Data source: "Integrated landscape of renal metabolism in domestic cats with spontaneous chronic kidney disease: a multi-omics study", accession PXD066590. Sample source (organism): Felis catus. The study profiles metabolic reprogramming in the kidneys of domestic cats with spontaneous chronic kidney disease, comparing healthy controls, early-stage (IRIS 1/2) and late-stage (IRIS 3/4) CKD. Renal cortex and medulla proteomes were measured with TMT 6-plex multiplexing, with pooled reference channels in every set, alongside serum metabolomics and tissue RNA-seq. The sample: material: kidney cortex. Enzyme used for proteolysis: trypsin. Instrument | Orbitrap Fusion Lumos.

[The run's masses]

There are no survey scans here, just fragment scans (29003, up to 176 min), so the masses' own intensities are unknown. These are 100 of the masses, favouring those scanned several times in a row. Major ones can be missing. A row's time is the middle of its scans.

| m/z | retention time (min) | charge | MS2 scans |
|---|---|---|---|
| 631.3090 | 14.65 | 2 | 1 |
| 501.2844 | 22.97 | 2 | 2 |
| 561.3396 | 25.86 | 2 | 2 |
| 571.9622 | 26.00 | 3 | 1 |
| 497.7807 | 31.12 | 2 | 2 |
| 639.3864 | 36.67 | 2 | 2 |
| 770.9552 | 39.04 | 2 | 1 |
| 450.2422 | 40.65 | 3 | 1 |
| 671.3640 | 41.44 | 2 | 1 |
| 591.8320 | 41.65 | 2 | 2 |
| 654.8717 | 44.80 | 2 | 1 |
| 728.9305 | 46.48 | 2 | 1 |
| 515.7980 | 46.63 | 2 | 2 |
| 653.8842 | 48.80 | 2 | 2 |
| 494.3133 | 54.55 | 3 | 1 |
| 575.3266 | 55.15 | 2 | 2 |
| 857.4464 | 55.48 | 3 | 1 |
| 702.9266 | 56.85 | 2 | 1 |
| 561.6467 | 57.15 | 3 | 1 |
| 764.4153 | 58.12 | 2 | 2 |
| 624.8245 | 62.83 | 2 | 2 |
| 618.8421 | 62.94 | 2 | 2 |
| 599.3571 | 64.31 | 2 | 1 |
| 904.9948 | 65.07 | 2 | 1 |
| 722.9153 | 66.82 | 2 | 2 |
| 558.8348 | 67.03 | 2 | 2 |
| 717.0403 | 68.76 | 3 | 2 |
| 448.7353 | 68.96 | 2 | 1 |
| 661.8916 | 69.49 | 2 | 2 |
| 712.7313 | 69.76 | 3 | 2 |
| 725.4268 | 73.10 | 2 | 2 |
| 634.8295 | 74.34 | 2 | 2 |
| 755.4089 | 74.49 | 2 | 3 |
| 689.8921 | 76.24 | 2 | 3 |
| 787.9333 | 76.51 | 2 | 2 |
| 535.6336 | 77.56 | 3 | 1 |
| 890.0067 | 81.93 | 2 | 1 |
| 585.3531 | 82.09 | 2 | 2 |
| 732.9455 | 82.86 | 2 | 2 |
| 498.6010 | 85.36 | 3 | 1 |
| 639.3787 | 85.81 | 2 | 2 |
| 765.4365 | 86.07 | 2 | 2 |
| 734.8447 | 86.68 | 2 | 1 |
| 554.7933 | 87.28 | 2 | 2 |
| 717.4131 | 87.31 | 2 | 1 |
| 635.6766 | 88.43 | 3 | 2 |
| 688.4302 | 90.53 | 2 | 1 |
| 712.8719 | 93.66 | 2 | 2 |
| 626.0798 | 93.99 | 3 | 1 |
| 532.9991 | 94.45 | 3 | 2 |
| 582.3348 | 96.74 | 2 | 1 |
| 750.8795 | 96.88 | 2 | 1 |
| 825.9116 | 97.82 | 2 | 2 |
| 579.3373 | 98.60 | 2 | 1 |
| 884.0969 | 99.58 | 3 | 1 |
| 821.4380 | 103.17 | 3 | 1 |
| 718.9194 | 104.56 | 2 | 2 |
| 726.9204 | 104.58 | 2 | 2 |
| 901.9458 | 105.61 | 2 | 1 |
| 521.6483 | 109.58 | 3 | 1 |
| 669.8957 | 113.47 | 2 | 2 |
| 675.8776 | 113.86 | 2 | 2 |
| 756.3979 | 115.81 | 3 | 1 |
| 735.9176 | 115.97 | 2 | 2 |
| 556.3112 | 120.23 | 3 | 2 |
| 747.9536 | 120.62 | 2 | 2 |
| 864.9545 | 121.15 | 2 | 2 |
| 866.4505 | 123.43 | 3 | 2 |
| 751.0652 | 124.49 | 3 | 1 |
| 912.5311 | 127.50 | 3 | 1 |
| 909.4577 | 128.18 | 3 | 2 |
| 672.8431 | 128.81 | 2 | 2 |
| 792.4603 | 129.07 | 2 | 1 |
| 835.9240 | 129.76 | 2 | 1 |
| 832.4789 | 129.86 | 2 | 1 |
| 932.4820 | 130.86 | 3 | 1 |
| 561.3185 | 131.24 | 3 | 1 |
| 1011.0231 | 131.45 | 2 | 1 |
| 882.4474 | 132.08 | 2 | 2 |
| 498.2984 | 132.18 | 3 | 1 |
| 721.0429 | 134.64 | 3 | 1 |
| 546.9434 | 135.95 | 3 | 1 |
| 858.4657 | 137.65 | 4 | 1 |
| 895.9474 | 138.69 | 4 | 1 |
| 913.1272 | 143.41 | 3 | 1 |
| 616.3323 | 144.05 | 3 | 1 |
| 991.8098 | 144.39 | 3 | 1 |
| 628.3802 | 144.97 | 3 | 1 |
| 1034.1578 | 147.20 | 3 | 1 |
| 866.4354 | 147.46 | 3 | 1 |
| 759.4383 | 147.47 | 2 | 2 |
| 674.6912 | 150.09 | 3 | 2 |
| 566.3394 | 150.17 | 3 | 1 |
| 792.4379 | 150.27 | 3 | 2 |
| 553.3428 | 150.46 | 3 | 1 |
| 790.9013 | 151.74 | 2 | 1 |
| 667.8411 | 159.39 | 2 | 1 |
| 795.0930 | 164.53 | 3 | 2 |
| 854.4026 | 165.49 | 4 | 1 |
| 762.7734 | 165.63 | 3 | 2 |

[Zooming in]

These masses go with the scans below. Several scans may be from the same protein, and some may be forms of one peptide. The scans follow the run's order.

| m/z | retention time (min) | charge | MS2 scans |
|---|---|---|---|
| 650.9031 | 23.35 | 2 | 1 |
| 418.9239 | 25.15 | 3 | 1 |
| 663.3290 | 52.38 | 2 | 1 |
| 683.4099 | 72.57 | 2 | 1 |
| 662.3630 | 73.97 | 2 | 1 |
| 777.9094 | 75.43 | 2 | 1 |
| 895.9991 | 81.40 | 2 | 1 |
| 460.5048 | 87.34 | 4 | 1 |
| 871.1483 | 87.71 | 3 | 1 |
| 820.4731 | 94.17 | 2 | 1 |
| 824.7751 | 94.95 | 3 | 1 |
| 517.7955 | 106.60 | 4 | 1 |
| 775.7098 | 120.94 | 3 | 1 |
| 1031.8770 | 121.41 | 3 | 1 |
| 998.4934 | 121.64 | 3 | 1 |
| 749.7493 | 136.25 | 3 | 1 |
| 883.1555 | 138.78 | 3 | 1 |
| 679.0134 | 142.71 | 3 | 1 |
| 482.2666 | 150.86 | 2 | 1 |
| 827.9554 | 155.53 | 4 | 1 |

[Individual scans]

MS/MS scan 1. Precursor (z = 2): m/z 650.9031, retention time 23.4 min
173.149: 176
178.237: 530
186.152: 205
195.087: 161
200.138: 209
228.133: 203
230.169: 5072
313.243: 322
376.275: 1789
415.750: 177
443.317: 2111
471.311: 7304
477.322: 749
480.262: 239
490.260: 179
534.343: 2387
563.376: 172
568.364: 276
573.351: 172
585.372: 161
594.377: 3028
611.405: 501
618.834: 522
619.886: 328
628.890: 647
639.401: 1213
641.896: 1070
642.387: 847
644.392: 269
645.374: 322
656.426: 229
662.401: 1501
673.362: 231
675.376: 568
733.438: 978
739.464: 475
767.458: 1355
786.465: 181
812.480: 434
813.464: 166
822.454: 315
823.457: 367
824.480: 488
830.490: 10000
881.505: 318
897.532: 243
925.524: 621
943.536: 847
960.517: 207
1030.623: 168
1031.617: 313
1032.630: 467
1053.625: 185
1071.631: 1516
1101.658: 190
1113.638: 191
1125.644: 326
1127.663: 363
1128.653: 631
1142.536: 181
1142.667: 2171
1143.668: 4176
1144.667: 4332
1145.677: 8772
What each peak is:
830.490  y6
471.311  b2
230.169  whole tag
594.377  y7^2+
534.343  y3
443.317  a2
376.275  y1
662.401  y4
767.458  b5
639.401  b4
641.896  precursor-H2O^2+
733.438  y5
642.387  precursor-NH3^2+
477.322  y2
925.524  b7
611.405  a4
824.480  b6
739.464  a5
812.480  y6-H2O
645.374  y4-NH3
568.364  b3
644.392  y4-H2O
897.532  a7
415.750  y6^2+
813.464  y6-NH3
585.372  y7-H2O^2+
Proposed sequence: (ac)-AK(tmt)PAQGTK(tmt)
Est. probability: 0.99
Alternatives: nothing close
Protein: Annexin (ANXA6, A0ABI7Y7R8)

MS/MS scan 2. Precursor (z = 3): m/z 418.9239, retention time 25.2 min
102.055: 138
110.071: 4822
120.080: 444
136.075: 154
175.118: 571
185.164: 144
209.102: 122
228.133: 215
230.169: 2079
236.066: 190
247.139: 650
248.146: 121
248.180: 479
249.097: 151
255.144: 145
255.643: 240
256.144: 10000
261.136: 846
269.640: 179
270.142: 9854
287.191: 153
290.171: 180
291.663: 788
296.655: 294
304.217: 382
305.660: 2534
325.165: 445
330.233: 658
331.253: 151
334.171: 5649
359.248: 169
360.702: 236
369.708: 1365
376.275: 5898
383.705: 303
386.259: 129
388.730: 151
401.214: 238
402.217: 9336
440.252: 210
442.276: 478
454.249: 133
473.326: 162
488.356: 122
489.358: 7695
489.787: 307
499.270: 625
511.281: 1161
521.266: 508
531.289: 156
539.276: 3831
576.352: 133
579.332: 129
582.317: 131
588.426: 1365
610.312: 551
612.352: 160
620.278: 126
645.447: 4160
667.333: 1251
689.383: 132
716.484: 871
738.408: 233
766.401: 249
What each peak is:
270.142  b3^2+
402.217  b2
489.358  y2
376.275  y1
334.171  b5^2+
110.071  H immonium
645.447  y4
539.276  b3
305.660  b4^2+
230.169  whole tag
588.426  y3
667.333  b5
511.281  a3
716.484  y5
261.136  b3-H2O^2+
610.312  b4
521.266  b3-H2O
325.165  b5-H2O^2+
383.705  b6^2+
296.655  b4-H2O^2+
766.401  b6
738.408  a6
228.133  internal AGV
359.248  y1-NH3
287.191  b1
582.317  a4
209.102  internal HA
Proposed sequence: (tmt)-GDHAGVLK(tmt)
Est. probability: 0.99
Alternatives: nothing close
Protein: Fascin (FSCN1, A0ABI7WIB9)

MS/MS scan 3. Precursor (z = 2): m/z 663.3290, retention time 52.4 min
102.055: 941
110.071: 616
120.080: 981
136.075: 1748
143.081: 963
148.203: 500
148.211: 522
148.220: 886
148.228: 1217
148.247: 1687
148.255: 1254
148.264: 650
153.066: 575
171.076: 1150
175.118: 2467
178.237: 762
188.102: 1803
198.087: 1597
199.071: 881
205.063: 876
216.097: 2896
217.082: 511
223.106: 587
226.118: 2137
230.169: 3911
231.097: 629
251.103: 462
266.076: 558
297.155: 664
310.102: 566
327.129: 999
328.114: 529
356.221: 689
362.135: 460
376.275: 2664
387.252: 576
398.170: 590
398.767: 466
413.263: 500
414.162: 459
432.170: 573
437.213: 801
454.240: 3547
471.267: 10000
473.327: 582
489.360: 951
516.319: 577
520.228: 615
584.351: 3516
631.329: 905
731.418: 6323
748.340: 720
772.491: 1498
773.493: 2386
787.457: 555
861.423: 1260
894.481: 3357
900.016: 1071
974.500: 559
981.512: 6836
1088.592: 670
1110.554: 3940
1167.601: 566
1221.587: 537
What each peak is:
471.267  y4
981.512  y8
731.418  y6
1110.554  y9
454.240  y4-NH3
584.351  y5
894.481  y7
216.097  b2
175.118  y1
226.118  internal PQ
188.102  a2
136.075  Y immonium
198.087  b2-H2O
327.129  b3-H2O
120.080  F immonium
102.055  E immonium
199.071  b2-NH3
297.155  internal PQA
231.097  internal TE
398.170  internal SYF
223.106  internal SY-CO
432.170  b4
328.114  b3-NH3
217.082  internal ES
251.103  internal SY
414.162  b4-H2O
Proposed sequence: NTESYFIPQAR
Est. probability: 0.99
Alternatives: nothing close
Protein: Platelet endothelial cell adhesion molecule (PECAM1, A0ABI7ZV61)

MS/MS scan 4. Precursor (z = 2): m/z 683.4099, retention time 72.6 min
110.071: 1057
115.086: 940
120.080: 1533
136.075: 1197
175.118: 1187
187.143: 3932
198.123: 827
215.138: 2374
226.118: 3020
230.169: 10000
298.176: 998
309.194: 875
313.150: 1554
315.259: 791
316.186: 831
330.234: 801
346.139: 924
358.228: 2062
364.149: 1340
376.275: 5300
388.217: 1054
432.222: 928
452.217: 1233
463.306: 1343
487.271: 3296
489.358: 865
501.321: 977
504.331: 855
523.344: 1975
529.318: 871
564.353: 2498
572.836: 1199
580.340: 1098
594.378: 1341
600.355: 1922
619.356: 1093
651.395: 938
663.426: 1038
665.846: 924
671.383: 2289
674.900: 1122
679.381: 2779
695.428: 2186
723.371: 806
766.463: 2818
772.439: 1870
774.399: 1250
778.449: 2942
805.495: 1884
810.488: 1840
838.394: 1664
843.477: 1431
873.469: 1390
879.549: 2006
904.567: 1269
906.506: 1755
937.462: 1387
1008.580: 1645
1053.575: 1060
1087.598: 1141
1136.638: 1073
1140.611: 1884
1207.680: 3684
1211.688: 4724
What each peak is:
230.169  whole tag
376.275  y1
487.271  b2
766.463  y5
695.428  y4
358.228  b1
879.549  y6
523.344  y2
600.355  b3
772.439  b5
120.080  F immonium
843.477  b6
594.378  y3
674.900  precursor-NH3^2+
330.234  a1
Proposed sequence: (tmt)-QEIATAFK(tmt)
Est. probability: 0.99
Alternatives: nothing close
Protein: Annexin (ANXA5, A0ABI7XV86)

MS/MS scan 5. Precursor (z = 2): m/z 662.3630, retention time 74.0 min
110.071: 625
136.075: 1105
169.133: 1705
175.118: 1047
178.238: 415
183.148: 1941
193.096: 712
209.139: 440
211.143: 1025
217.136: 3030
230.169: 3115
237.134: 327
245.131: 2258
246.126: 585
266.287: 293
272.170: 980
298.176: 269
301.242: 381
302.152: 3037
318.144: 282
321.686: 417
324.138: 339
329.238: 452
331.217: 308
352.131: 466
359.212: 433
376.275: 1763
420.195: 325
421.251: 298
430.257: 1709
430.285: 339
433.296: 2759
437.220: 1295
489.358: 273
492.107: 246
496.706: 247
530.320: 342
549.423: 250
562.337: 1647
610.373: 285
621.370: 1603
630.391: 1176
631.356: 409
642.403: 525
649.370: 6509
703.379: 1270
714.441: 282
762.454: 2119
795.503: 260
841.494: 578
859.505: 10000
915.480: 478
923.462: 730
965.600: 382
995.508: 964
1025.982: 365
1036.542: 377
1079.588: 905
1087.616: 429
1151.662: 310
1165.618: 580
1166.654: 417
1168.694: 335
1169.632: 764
What each peak is: none made
Proposed sequence: none found

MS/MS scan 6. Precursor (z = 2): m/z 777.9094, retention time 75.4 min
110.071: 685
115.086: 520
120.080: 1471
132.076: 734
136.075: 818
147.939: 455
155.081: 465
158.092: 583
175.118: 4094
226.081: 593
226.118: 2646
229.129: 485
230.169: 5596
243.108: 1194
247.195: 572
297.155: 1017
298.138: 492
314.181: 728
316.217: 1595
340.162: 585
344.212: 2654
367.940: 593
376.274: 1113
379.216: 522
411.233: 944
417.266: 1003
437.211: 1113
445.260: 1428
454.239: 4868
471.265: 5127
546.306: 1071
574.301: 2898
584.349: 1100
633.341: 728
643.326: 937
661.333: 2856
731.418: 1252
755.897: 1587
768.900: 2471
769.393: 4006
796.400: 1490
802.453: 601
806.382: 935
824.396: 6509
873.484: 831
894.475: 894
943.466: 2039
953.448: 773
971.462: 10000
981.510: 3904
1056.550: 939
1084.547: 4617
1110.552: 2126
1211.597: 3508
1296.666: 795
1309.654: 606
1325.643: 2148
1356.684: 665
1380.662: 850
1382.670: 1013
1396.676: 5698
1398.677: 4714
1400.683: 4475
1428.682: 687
Against scan 3, the neutral mass is about 229.16 Da heavier. Recurring here: that scan's y1, y4, y5, y6, y7, y8 and y9. Shifted by that mass: that scan's b2 to 445.260, b4 to 661.333.
What each peak is:
971.462  b6
824.396  b5
230.169  whole tag
471.265  y4
454.239  y4-NH3
1084.547  b7
175.118  y1
769.393  precursor-NH3^2+
981.510  y8
1211.597  y10
574.301  b3
661.333  b4
344.212  b1
226.118  internal PQ
768.900  precursor-H2O^2+
1110.552  y9
943.466  a6
316.217  a1
796.400  a5
120.080  F immonium
445.260  b2
731.418  y6
584.349  y5
546.306  a3
297.155  internal PQA
417.266  a2
1056.550  a7
643.326  b4-H2O
806.382  b5-H2O
894.475  y7
136.075  Y immonium
953.448  b6-H2O
633.341  a4
1309.654  b9
158.092  y1-NH3
229.129  y2-NH3
Proposed sequence: (tmt)-NTESYFIPQAR
Est. probability: 0.99
Alternatives: nothing close
Protein: Platelet endothelial cell adhesion molecule (PECAM1, A0ABI7ZV61)

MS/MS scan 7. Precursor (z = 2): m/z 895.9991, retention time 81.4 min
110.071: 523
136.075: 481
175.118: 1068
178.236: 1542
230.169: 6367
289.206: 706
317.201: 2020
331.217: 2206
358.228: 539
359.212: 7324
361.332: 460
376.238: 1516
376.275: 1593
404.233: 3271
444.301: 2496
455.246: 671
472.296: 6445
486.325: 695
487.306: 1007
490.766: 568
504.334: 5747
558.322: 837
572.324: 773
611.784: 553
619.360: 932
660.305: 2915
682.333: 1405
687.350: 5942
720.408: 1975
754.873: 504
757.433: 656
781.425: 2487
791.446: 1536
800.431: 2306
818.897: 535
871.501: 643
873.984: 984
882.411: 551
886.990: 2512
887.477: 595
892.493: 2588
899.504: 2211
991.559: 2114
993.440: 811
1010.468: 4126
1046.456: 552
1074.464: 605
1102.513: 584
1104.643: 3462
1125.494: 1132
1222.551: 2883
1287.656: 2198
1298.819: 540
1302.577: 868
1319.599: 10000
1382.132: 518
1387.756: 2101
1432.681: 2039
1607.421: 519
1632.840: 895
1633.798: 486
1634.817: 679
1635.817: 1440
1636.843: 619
What each peak is:
230.169  whole tag
687.350  b5
504.334  y2
1104.643  y8
404.233  b2
892.493  y6
886.990  precursor-H2O^2+
800.431  b6
899.504  b7
1287.656  b11
991.559  y7
1387.756  y11
317.201  b1
720.408  y4
376.275  y1
791.446  y5
376.238  a2
487.306  y2-NH3
619.360  y3
572.324  b4
289.206  a1
486.325  y2-H2O
871.501  a7
887.477  precursor-NH3^2+
Proposed sequence: (tmt)-SSPADLVTATDQK(tmt)
Est. probability: 0.99
Alternatives: nothing close
Protein: Inositol-1-monophosphatase (IMPA1, A0ABI7W7E2)

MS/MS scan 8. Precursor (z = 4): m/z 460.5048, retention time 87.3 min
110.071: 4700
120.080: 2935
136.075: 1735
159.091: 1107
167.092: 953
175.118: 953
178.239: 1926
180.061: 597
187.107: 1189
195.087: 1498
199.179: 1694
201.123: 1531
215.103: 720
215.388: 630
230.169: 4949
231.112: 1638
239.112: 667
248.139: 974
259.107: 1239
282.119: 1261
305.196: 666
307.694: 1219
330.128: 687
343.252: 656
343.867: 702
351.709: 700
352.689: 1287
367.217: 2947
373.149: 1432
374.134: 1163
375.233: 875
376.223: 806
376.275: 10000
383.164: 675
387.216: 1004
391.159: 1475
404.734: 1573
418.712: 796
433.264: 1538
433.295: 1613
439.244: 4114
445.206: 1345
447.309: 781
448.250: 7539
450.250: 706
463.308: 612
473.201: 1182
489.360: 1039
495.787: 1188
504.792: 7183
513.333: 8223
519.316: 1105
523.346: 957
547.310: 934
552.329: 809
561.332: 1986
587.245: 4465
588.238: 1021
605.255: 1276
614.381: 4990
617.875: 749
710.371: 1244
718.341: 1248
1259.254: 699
What each peak is:
376.275  y1
513.333  y2
448.250  y6^2+
504.792  y7^2+
614.381  y3
230.169  whole tag
110.071  H immonium
587.245  b5-H2O
439.244  y6-H2O^2+
367.217  y4-H2O^2+
120.080  F immonium
561.332  y8^2+
404.734  y5^2+
201.123  internal IS
195.087  internal GH
391.159  b3
373.149  b3-H2O
605.255  b5
282.119  internal SGH
718.341  b6
259.107  b2-NH3
307.694  y3^2+
187.107  internal DV-CO
495.787  y7-H2O^2+
473.201  b4-NH3
374.134  b3-NH3
248.139  a2
167.092  internal GH-CO
552.329  y8-H2O^2+
376.223  y4^2+
617.875  y9^2+
215.103  internal DV
330.128  internal DVD
383.164  internal SGHT
239.112  internal HT
Proposed sequence: QFDVDILISGHTHK(tmt)
Est. probability: 0.99
Alternatives: nothing close
Protein: Vacuolar protein sorting-associated protein 29 (VPS29, A0ABI8AEP5)

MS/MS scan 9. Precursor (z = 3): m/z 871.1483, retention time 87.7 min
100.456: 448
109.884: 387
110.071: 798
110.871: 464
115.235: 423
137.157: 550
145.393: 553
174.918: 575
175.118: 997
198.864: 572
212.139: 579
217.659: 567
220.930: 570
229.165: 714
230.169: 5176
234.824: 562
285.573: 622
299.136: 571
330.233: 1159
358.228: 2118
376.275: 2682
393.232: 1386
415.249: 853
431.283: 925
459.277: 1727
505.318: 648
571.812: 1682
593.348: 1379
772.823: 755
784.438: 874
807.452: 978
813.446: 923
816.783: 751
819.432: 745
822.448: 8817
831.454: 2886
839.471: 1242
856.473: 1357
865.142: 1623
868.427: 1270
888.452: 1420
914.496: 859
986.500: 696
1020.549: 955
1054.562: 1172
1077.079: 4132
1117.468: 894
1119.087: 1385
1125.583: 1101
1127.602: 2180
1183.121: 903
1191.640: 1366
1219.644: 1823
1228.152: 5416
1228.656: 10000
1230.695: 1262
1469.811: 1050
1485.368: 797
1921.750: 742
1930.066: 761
What each peak is:
230.169  whole tag
1077.079  y18^2+
376.275  y1
1127.602  y19^2+
358.228  b1
459.277  b2
571.812  b8^2+
865.142  precursor-H2O^3+
1119.087  y19-NH3^2+
1230.695  y9
330.233  a1
1125.583  b8-NH3
1469.811  y12
1020.549  y7
431.283  a2
784.438  b5
914.496  y15^2+
505.318  y2
Proposed sequence: (tmt)-QTPVEMARPAAPLLNSSNEK(tmt)
Est. probability: 0.90
Alternatives: nothing close
Protein: Platelet endothelial cell adhesion molecule (PECAM1, A0ABI7ZV61)

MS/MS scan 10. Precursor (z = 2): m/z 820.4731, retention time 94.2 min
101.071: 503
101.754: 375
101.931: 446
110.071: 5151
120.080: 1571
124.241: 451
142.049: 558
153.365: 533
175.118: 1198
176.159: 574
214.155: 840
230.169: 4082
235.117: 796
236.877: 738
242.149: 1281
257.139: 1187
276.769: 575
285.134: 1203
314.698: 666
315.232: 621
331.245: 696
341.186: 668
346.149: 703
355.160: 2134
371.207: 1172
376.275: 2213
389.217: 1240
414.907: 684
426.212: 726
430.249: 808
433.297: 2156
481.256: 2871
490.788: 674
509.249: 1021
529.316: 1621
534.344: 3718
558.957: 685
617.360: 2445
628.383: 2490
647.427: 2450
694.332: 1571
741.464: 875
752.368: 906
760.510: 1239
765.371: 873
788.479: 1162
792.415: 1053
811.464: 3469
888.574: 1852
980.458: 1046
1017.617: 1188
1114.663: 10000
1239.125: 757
What each peak is:
1114.663  y8
110.071  H immonium
230.169  whole tag
534.344  y3
811.464  precursor-H2O^2+
647.427  y4
617.360  y9-H2O^2+
376.275  y1
433.297  y2
355.160  internal PEQ
888.574  y6
120.080  F immonium
242.149  b2
389.217  b3
760.510  y5
285.134  internal FH
1017.617  y7
257.139  internal FH-CO
371.207  b3-H2O
509.249  b4-NH3
752.368  b6
214.155  a2
235.117  internal HP
101.071  a1
Proposed sequence: QLFHPEQLITGK(tmt)
Est. probability: 0.99
Alternatives: nothing close
Protein: Tubulin alpha chain (TUBA4A, A0ABI8A487)

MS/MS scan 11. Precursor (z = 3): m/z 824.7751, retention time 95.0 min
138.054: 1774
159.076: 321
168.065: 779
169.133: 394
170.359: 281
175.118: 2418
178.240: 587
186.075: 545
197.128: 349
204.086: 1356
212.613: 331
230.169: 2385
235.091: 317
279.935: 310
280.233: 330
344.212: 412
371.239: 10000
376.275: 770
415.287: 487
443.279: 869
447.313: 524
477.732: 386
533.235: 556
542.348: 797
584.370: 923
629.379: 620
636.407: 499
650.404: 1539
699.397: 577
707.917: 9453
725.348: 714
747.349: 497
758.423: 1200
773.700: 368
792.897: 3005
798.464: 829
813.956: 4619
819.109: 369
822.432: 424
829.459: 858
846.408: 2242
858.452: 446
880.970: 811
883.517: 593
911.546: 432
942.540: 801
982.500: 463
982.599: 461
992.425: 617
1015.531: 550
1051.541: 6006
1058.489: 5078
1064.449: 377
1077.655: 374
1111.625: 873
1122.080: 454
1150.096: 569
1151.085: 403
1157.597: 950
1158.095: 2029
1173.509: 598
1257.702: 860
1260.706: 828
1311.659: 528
What each peak is:
371.239  y3
707.917  b10^2+
1051.541  b16^2+
1058.489  y9
813.956  b12^2+
175.118  y1
230.169  whole tag
846.408  y7
650.404  b9^2+
758.423  b6
443.279  b3
829.459  b7
942.540  b8
542.348  b4
629.379  b5
1173.509  y10
699.397  b10-NH3^2+
747.349  y6
415.287  a3
822.432  y12^2+
344.212  b2
169.133  internal PV-CO
197.128  internal PV
Proposed sequence: (tmt)-GGVVSEALK(tmt)DPDVC(cam)TDPVR
Est. probability: 0.99
Alternatives: nothing close
Protein: Large ribosomal subunit protein mL54 (MRPL54, A0ABI8AQ60)

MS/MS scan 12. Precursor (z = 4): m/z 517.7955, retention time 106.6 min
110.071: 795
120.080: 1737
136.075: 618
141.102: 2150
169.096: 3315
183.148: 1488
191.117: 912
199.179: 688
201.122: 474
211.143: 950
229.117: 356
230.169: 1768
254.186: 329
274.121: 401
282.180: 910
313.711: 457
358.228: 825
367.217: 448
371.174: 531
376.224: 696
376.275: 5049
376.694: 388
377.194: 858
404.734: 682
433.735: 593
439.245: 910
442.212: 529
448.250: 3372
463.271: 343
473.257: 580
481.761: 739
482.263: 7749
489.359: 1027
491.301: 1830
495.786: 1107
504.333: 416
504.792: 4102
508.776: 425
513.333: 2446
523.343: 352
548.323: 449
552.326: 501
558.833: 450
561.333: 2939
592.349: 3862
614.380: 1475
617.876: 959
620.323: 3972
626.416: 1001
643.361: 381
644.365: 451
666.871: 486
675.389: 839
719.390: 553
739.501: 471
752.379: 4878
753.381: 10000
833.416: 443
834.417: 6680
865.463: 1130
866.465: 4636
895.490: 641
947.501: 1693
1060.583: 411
Relative to scan 8, the neutral mass is about 229.16 Da heavier. Recurring here: that scan's y2, y3, y4^2+, y5^2+, y6^2+, y7^2+, y8^2+ and y9^2+. Moved by the same mass: scan 8's b3 to 620.323, b5 to 834.417, b6 to 947.501.
What each peak is:
834.417  b5
376.275  y1
504.792  y7^2+
620.323  b3
448.250  y6^2+
561.333  y8^2+
513.333  y2
230.169  whole tag
120.080  F immonium
947.501  b6
614.380  y3
495.786  y7-H2O^2+
617.876  y9^2+
439.245  y6-H2O^2+
675.389  y10^2+
358.228  b1
110.071  H immonium
376.224  y4^2+
404.734  y5^2+
895.490  y6
719.390  b4
552.326  y8-H2O^2+
666.871  y10-NH3^2+
201.122  internal IS
367.217  y4-H2O^2+
1060.583  b7
229.117  internal DI
Proposed sequence: (tmt)-QFDVDILISGHTHK(tmt)
Est. probability: 0.99
Alternatives: nothing close
Protein: Vacuolar protein sorting-associated protein 29 (VPS29, A0ABI8AEP5)

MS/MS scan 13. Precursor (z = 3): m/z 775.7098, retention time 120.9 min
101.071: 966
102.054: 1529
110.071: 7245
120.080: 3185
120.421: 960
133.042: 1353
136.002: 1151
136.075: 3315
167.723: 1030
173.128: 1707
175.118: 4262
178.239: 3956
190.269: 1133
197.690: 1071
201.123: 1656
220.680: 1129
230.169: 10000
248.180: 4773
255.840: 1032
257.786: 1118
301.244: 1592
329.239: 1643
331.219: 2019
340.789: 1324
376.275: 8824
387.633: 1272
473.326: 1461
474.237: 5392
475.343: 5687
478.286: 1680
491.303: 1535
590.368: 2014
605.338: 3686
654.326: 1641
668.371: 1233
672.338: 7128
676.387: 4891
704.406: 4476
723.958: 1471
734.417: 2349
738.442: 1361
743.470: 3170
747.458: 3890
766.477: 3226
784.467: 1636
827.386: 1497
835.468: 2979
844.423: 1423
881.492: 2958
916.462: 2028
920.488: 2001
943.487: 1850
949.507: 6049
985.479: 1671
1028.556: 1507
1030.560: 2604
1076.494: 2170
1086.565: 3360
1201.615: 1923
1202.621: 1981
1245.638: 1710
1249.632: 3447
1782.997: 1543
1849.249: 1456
What each peak is:
230.169  whole tag
110.071  H immonium
672.338  b4
949.507  y8
474.237  b2
175.118  y1
1249.632  y10
1086.565  y9
136.075  Y immonium
120.080  F immonium
835.468  y7
734.417  y6
1076.494  b7
916.462  b6
331.219  a1
654.326  b4-H2O
102.054  E immonium
827.386  y13^2+
133.042  C(cam) immonium
Proposed sequence: (tmt)-EDPTPFC(cam)YHNTFLLADR
Est. probability: 0.99
Alternatives: nothing close
Protein: Secernin-2 (SCRN2, A0ABI8AJR8)

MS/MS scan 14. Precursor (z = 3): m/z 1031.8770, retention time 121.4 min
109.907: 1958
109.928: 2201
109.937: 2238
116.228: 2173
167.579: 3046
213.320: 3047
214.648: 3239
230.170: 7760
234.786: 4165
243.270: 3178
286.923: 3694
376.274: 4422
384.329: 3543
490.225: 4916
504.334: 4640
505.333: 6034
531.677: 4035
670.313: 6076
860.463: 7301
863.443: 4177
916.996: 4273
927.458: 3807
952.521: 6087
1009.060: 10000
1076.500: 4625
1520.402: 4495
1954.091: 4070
What each peak is:
1009.060  b15^2+
230.170  whole tag
860.463  b12^2+
952.521  b14^2+
670.313  y6
490.225  y9^2+
1076.500  y10
916.996  b13^2+
Proposed sequence: (tmt)-SSSTGNLLDK(tmt)EELALPPPDYGTSSR with an M+1 precursor
Est. probability: 0.90
Alternatives: nothing close
Protein: BAR/IMD domain-containing adapter protein 2 (BAIAP2, A0ABI7ZSN9)

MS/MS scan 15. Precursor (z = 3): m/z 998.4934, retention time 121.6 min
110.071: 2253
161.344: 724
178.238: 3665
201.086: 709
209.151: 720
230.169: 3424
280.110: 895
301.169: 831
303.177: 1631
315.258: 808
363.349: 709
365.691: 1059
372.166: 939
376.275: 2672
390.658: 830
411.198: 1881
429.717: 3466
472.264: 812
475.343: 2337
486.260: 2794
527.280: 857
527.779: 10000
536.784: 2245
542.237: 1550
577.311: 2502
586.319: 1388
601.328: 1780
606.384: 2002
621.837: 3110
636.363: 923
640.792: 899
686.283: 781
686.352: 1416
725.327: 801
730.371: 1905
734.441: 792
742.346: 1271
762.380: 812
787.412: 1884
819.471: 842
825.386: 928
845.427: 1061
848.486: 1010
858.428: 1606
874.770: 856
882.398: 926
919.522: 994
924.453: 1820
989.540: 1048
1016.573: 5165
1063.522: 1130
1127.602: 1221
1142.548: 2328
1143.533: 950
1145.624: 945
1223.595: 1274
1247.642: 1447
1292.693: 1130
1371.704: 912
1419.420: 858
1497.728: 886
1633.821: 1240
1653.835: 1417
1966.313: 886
What each peak is:
1016.573  y7
230.169  whole tag
376.275  y1
475.343  y2
1142.548  b10
110.071  H immonium
606.384  y3
411.198  internal PANQ
924.453  b8-H2O
542.237  internal PANQM
742.346  b6
1127.602  y8-H2O
1292.693  y9
848.486  y5
919.522  y6
1145.624  y8
372.166  b3
825.386  b7-H2O
874.770  y21^3+
762.380  y11^2+
725.327  b6-NH3
734.441  y4
Proposed sequence: AYHEQLTVAEITNAC(cam)FEPANQMVK(tmt)
Est. probability: 0.99
Alternatives: nothing close
Protein: a variant or close relative of Tubulin alpha chain (TUBA4A, A0ABI8A487)

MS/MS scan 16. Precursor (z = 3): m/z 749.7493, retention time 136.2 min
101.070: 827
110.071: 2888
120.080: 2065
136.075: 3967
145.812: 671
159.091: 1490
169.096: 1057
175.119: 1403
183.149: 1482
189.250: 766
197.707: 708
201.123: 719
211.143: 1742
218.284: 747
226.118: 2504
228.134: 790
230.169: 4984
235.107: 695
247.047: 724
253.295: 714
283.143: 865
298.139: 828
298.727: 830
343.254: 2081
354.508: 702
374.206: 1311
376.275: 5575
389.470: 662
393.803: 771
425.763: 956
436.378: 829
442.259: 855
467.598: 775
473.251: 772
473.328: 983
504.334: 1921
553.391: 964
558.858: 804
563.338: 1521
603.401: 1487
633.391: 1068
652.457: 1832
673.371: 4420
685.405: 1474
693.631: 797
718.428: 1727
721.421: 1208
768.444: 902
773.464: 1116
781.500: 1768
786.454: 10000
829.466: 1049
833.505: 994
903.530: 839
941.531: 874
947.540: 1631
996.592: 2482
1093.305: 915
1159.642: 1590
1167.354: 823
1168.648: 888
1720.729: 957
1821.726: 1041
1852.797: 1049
What each peak is:
376.275  y1
230.169  whole tag
343.254  b1
504.334  y2
652.457  b4
781.500  b5
718.428  y4
947.540  y6
603.401  y3
829.466  y5-NH3
553.391  b3
1168.648  b8
941.531  b6
101.070  Q immonium
Proposed sequence: (tmt)-LPLVEC(cam)VQMTQDVQK(tmt) with an M+1 precursor
Est. probability: 0.99
Alternatives: nothing close
Protein: ATP-dependent 6-phosphofructokinase (PFKP, A0ABI7YTJ9)

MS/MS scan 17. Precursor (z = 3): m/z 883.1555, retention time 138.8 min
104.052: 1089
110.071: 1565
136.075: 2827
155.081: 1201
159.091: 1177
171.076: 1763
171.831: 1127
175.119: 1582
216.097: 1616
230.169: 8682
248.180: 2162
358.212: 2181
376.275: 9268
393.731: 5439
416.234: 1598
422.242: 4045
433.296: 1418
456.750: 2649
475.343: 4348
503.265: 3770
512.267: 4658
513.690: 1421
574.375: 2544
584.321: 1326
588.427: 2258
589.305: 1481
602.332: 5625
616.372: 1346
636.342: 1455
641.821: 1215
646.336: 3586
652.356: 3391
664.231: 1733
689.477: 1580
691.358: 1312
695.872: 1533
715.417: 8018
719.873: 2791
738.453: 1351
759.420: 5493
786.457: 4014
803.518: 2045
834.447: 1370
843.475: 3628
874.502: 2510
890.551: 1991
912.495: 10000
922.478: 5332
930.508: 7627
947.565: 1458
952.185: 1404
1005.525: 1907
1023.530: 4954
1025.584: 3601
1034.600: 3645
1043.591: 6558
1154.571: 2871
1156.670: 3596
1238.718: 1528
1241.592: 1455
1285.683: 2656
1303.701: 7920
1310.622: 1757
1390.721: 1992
What each peak is:
912.495  b8-H2O
376.275  y1
230.169  whole tag
715.417  b5
1303.701  y11
930.508  b8
1043.591  b9
602.332  b4
475.343  y2
786.457  b6
503.265  b3
1034.600  y8
843.475  b7
1025.584  b9-H2O
1156.670  b10
652.356  y11^2+
1285.683  y11-H2O
588.427  y3
803.518  y5
1390.721  y12
890.551  y6
216.097  internal NT
416.234  b2
689.477  y4
695.872  y12^2+
947.565  y7
584.321  b4-H2O
155.081  internal PG
Proposed sequence: (tmt)-ADSVLAGSLITSPGDSGSNTLVK(tmt)
Est. probability: 0.99
Alternatives: nothing close
Protein: Eukaryotic translation initiation factor 2 alpha kinase 2 (EIF2AK2, A0ABI7XKG6)

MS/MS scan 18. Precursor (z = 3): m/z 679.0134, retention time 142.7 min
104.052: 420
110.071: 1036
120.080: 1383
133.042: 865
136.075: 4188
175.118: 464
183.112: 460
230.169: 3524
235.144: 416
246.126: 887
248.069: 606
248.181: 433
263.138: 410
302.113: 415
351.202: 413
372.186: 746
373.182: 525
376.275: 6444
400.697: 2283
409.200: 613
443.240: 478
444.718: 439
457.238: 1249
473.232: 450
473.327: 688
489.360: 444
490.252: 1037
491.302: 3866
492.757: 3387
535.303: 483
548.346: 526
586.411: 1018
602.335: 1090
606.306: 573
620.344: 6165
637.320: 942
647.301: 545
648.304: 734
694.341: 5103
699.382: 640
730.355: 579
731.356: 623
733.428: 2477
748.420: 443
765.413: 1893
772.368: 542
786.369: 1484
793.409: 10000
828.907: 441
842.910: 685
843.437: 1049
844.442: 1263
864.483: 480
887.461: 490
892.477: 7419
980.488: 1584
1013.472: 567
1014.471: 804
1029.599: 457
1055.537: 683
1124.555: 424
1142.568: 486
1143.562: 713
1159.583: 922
What each peak is:
793.409  b5
892.477  b6
376.275  y1
620.344  y3
694.341  b4
136.075  Y immonium
491.302  y2
230.169  whole tag
733.428  y4
765.413  a5
980.488  y6
120.080  F immonium
602.335  y3-H2O
490.252  b2
637.320  b3
133.042  C(cam) immonium
1143.562  y7
1055.537  b7
248.069  internal SC(cam)
1142.568  b8
864.483  a6
828.907  y12-H2O^2+
1124.555  b8-H2O
104.052  M immonium
235.144  internal VY-CO
263.138  internal VY
Proposed sequence: (tmt)-MEFGVVYSC(cam)LEDK(tmt)
Est. probability: 0.99
Alternatives: nothing close
Protein: Inositol-1-monophosphatase (IMPA1, A0ABI7W7E2)

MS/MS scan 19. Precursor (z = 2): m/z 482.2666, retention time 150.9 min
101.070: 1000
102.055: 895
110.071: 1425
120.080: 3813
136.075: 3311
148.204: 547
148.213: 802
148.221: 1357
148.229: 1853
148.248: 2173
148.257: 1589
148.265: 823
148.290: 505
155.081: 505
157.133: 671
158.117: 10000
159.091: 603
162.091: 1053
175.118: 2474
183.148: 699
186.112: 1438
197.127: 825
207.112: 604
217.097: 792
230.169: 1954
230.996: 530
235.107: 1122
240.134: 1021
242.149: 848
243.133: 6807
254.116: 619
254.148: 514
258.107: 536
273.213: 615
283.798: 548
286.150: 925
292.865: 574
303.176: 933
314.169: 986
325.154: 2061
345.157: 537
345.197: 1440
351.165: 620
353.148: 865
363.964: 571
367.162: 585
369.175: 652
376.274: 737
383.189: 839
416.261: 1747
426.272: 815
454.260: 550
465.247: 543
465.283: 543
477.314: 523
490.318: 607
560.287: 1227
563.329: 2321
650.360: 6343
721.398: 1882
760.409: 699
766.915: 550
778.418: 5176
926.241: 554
What each peak is: none made
Proposed sequence: no peptide assigned

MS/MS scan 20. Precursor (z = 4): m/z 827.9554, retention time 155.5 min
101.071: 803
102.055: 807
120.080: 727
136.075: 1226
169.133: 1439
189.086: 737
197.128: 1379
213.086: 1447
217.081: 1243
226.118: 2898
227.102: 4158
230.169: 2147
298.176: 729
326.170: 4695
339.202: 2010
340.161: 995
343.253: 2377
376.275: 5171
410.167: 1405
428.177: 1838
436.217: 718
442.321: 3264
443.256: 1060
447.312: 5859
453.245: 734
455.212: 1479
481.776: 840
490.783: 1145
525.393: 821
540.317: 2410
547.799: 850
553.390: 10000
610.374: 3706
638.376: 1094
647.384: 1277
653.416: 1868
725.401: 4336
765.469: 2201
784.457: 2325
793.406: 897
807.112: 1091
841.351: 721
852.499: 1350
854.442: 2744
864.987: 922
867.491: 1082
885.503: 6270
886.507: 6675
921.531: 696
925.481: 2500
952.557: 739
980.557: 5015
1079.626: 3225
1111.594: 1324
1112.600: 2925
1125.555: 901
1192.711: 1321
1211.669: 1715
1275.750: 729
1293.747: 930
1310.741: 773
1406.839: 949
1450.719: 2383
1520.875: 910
What each peak is:
553.390  b3
447.312  y2
376.275  y1
980.557  b7
326.170  internal IPD
725.401  y4
610.374  y3
1079.626  b8
226.118  internal PQ
854.442  y5
925.481  y6
1450.719  y11
343.253  b1
765.469  b5
230.169  whole tag
339.202  internal PQL
428.177  internal PDSQ
455.212  internal PVEE
213.086  internal PD
169.133  internal PV-CO
197.128  internal PV
852.499  b6
1192.711  b9
136.075  Y immonium
340.161  internal NPQ
1406.839  b11
1293.747  b10
1520.875  b12
1125.555  y8
525.393  a3
102.055  E immonium
101.071  Q immonium
952.557  a7
453.245  internal INPQ
1275.750  b10-H2O
Proposed sequence: (tmt)-LPIPDSQVITINPQLPVEEAAEDYAK(tmt)
Est. probability: 0.99
Alternatives: nothing close
Protein: 6-phosphogluconolactonase (PGLS, A0ABI8AAY0)

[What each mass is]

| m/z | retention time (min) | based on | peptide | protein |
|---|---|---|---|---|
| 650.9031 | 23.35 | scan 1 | (ac)-AK(tmt)PAQGTK(tmt) | ANXA6 |
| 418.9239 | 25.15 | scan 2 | (tmt)-GDHAGVLK(tmt) | FSCN1 |
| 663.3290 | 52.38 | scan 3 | NTESYFIPQAR | PECAM1 |
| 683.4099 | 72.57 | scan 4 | (tmt)-QEIATAFK(tmt) | ANXA5 |
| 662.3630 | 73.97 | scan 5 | unknown | - |
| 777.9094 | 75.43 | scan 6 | (tmt)-NTESYFIPQAR | PECAM1 |
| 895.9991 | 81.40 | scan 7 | (tmt)-SSPADLVTATDQK(tmt) | IMPA1 |
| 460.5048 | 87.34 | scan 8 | QFDVDILISGHTHK(tmt) | VPS29 |
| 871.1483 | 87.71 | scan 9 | (tmt)-QTPVEMARPAAPLLNSSNEK(tmt) | PECAM1 |
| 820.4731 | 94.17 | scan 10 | QLFHPEQLITGK(tmt) | TUBA4A |
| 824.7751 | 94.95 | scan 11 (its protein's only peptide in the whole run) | (tmt)-GGVVSEALK(tmt)DPDVC(cam)TDPVR | MRPL54 (rests on one peptide) |
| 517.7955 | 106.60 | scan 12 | (tmt)-QFDVDILISGHTHK(tmt) | VPS29 |
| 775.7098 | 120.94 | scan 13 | (tmt)-EDPTPFC(cam)YHNTFLLADR | SCRN2 |
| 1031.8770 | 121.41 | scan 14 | (tmt)-SSSTGNLLDK(tmt)EELALPPPDYGTSSR with an M+1 precursor | BAIAP2 |
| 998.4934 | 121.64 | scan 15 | AYHEQLTVAEITNAC(cam)FEPANQMVK(tmt) | a variant or close relative of TUBA4A |
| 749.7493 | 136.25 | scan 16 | (tmt)-LPLVEC(cam)VQMTQDVQK(tmt) with an M+1 precursor | PFKP |
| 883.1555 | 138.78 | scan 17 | (tmt)-ADSVLAGSLITSPGDSGSNTLVK(tmt) | EIF2AK2 |
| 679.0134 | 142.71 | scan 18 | (tmt)-MEFGVVYSC(cam)LEDK(tmt) | IMPA1 |
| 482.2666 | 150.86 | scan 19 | unknown | - |
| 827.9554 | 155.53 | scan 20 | (tmt)-LPIPDSQVITINPQLPVEEAAEDYAK(tmt) | PGLS |

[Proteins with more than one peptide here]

- Scans 3, 6 and 9: 2 peptides of Platelet endothelial cell adhesion molecule (PECAM1, A0ABI7ZV61). These scans cover residues 90-100 and 632-651 of its 764 residues.
- Scans 7 and 18: 2 peptides of Inositol-1-monophosphatase (IMPA1, A0ABI7W7E2). These scans cover residues 77-89 and 157-169 of its 317 residues.
- Scans 10 and 15: 2 peptides of Tubulin alpha chain (TUBA4A, A0ABI8A487) or of its close relatives.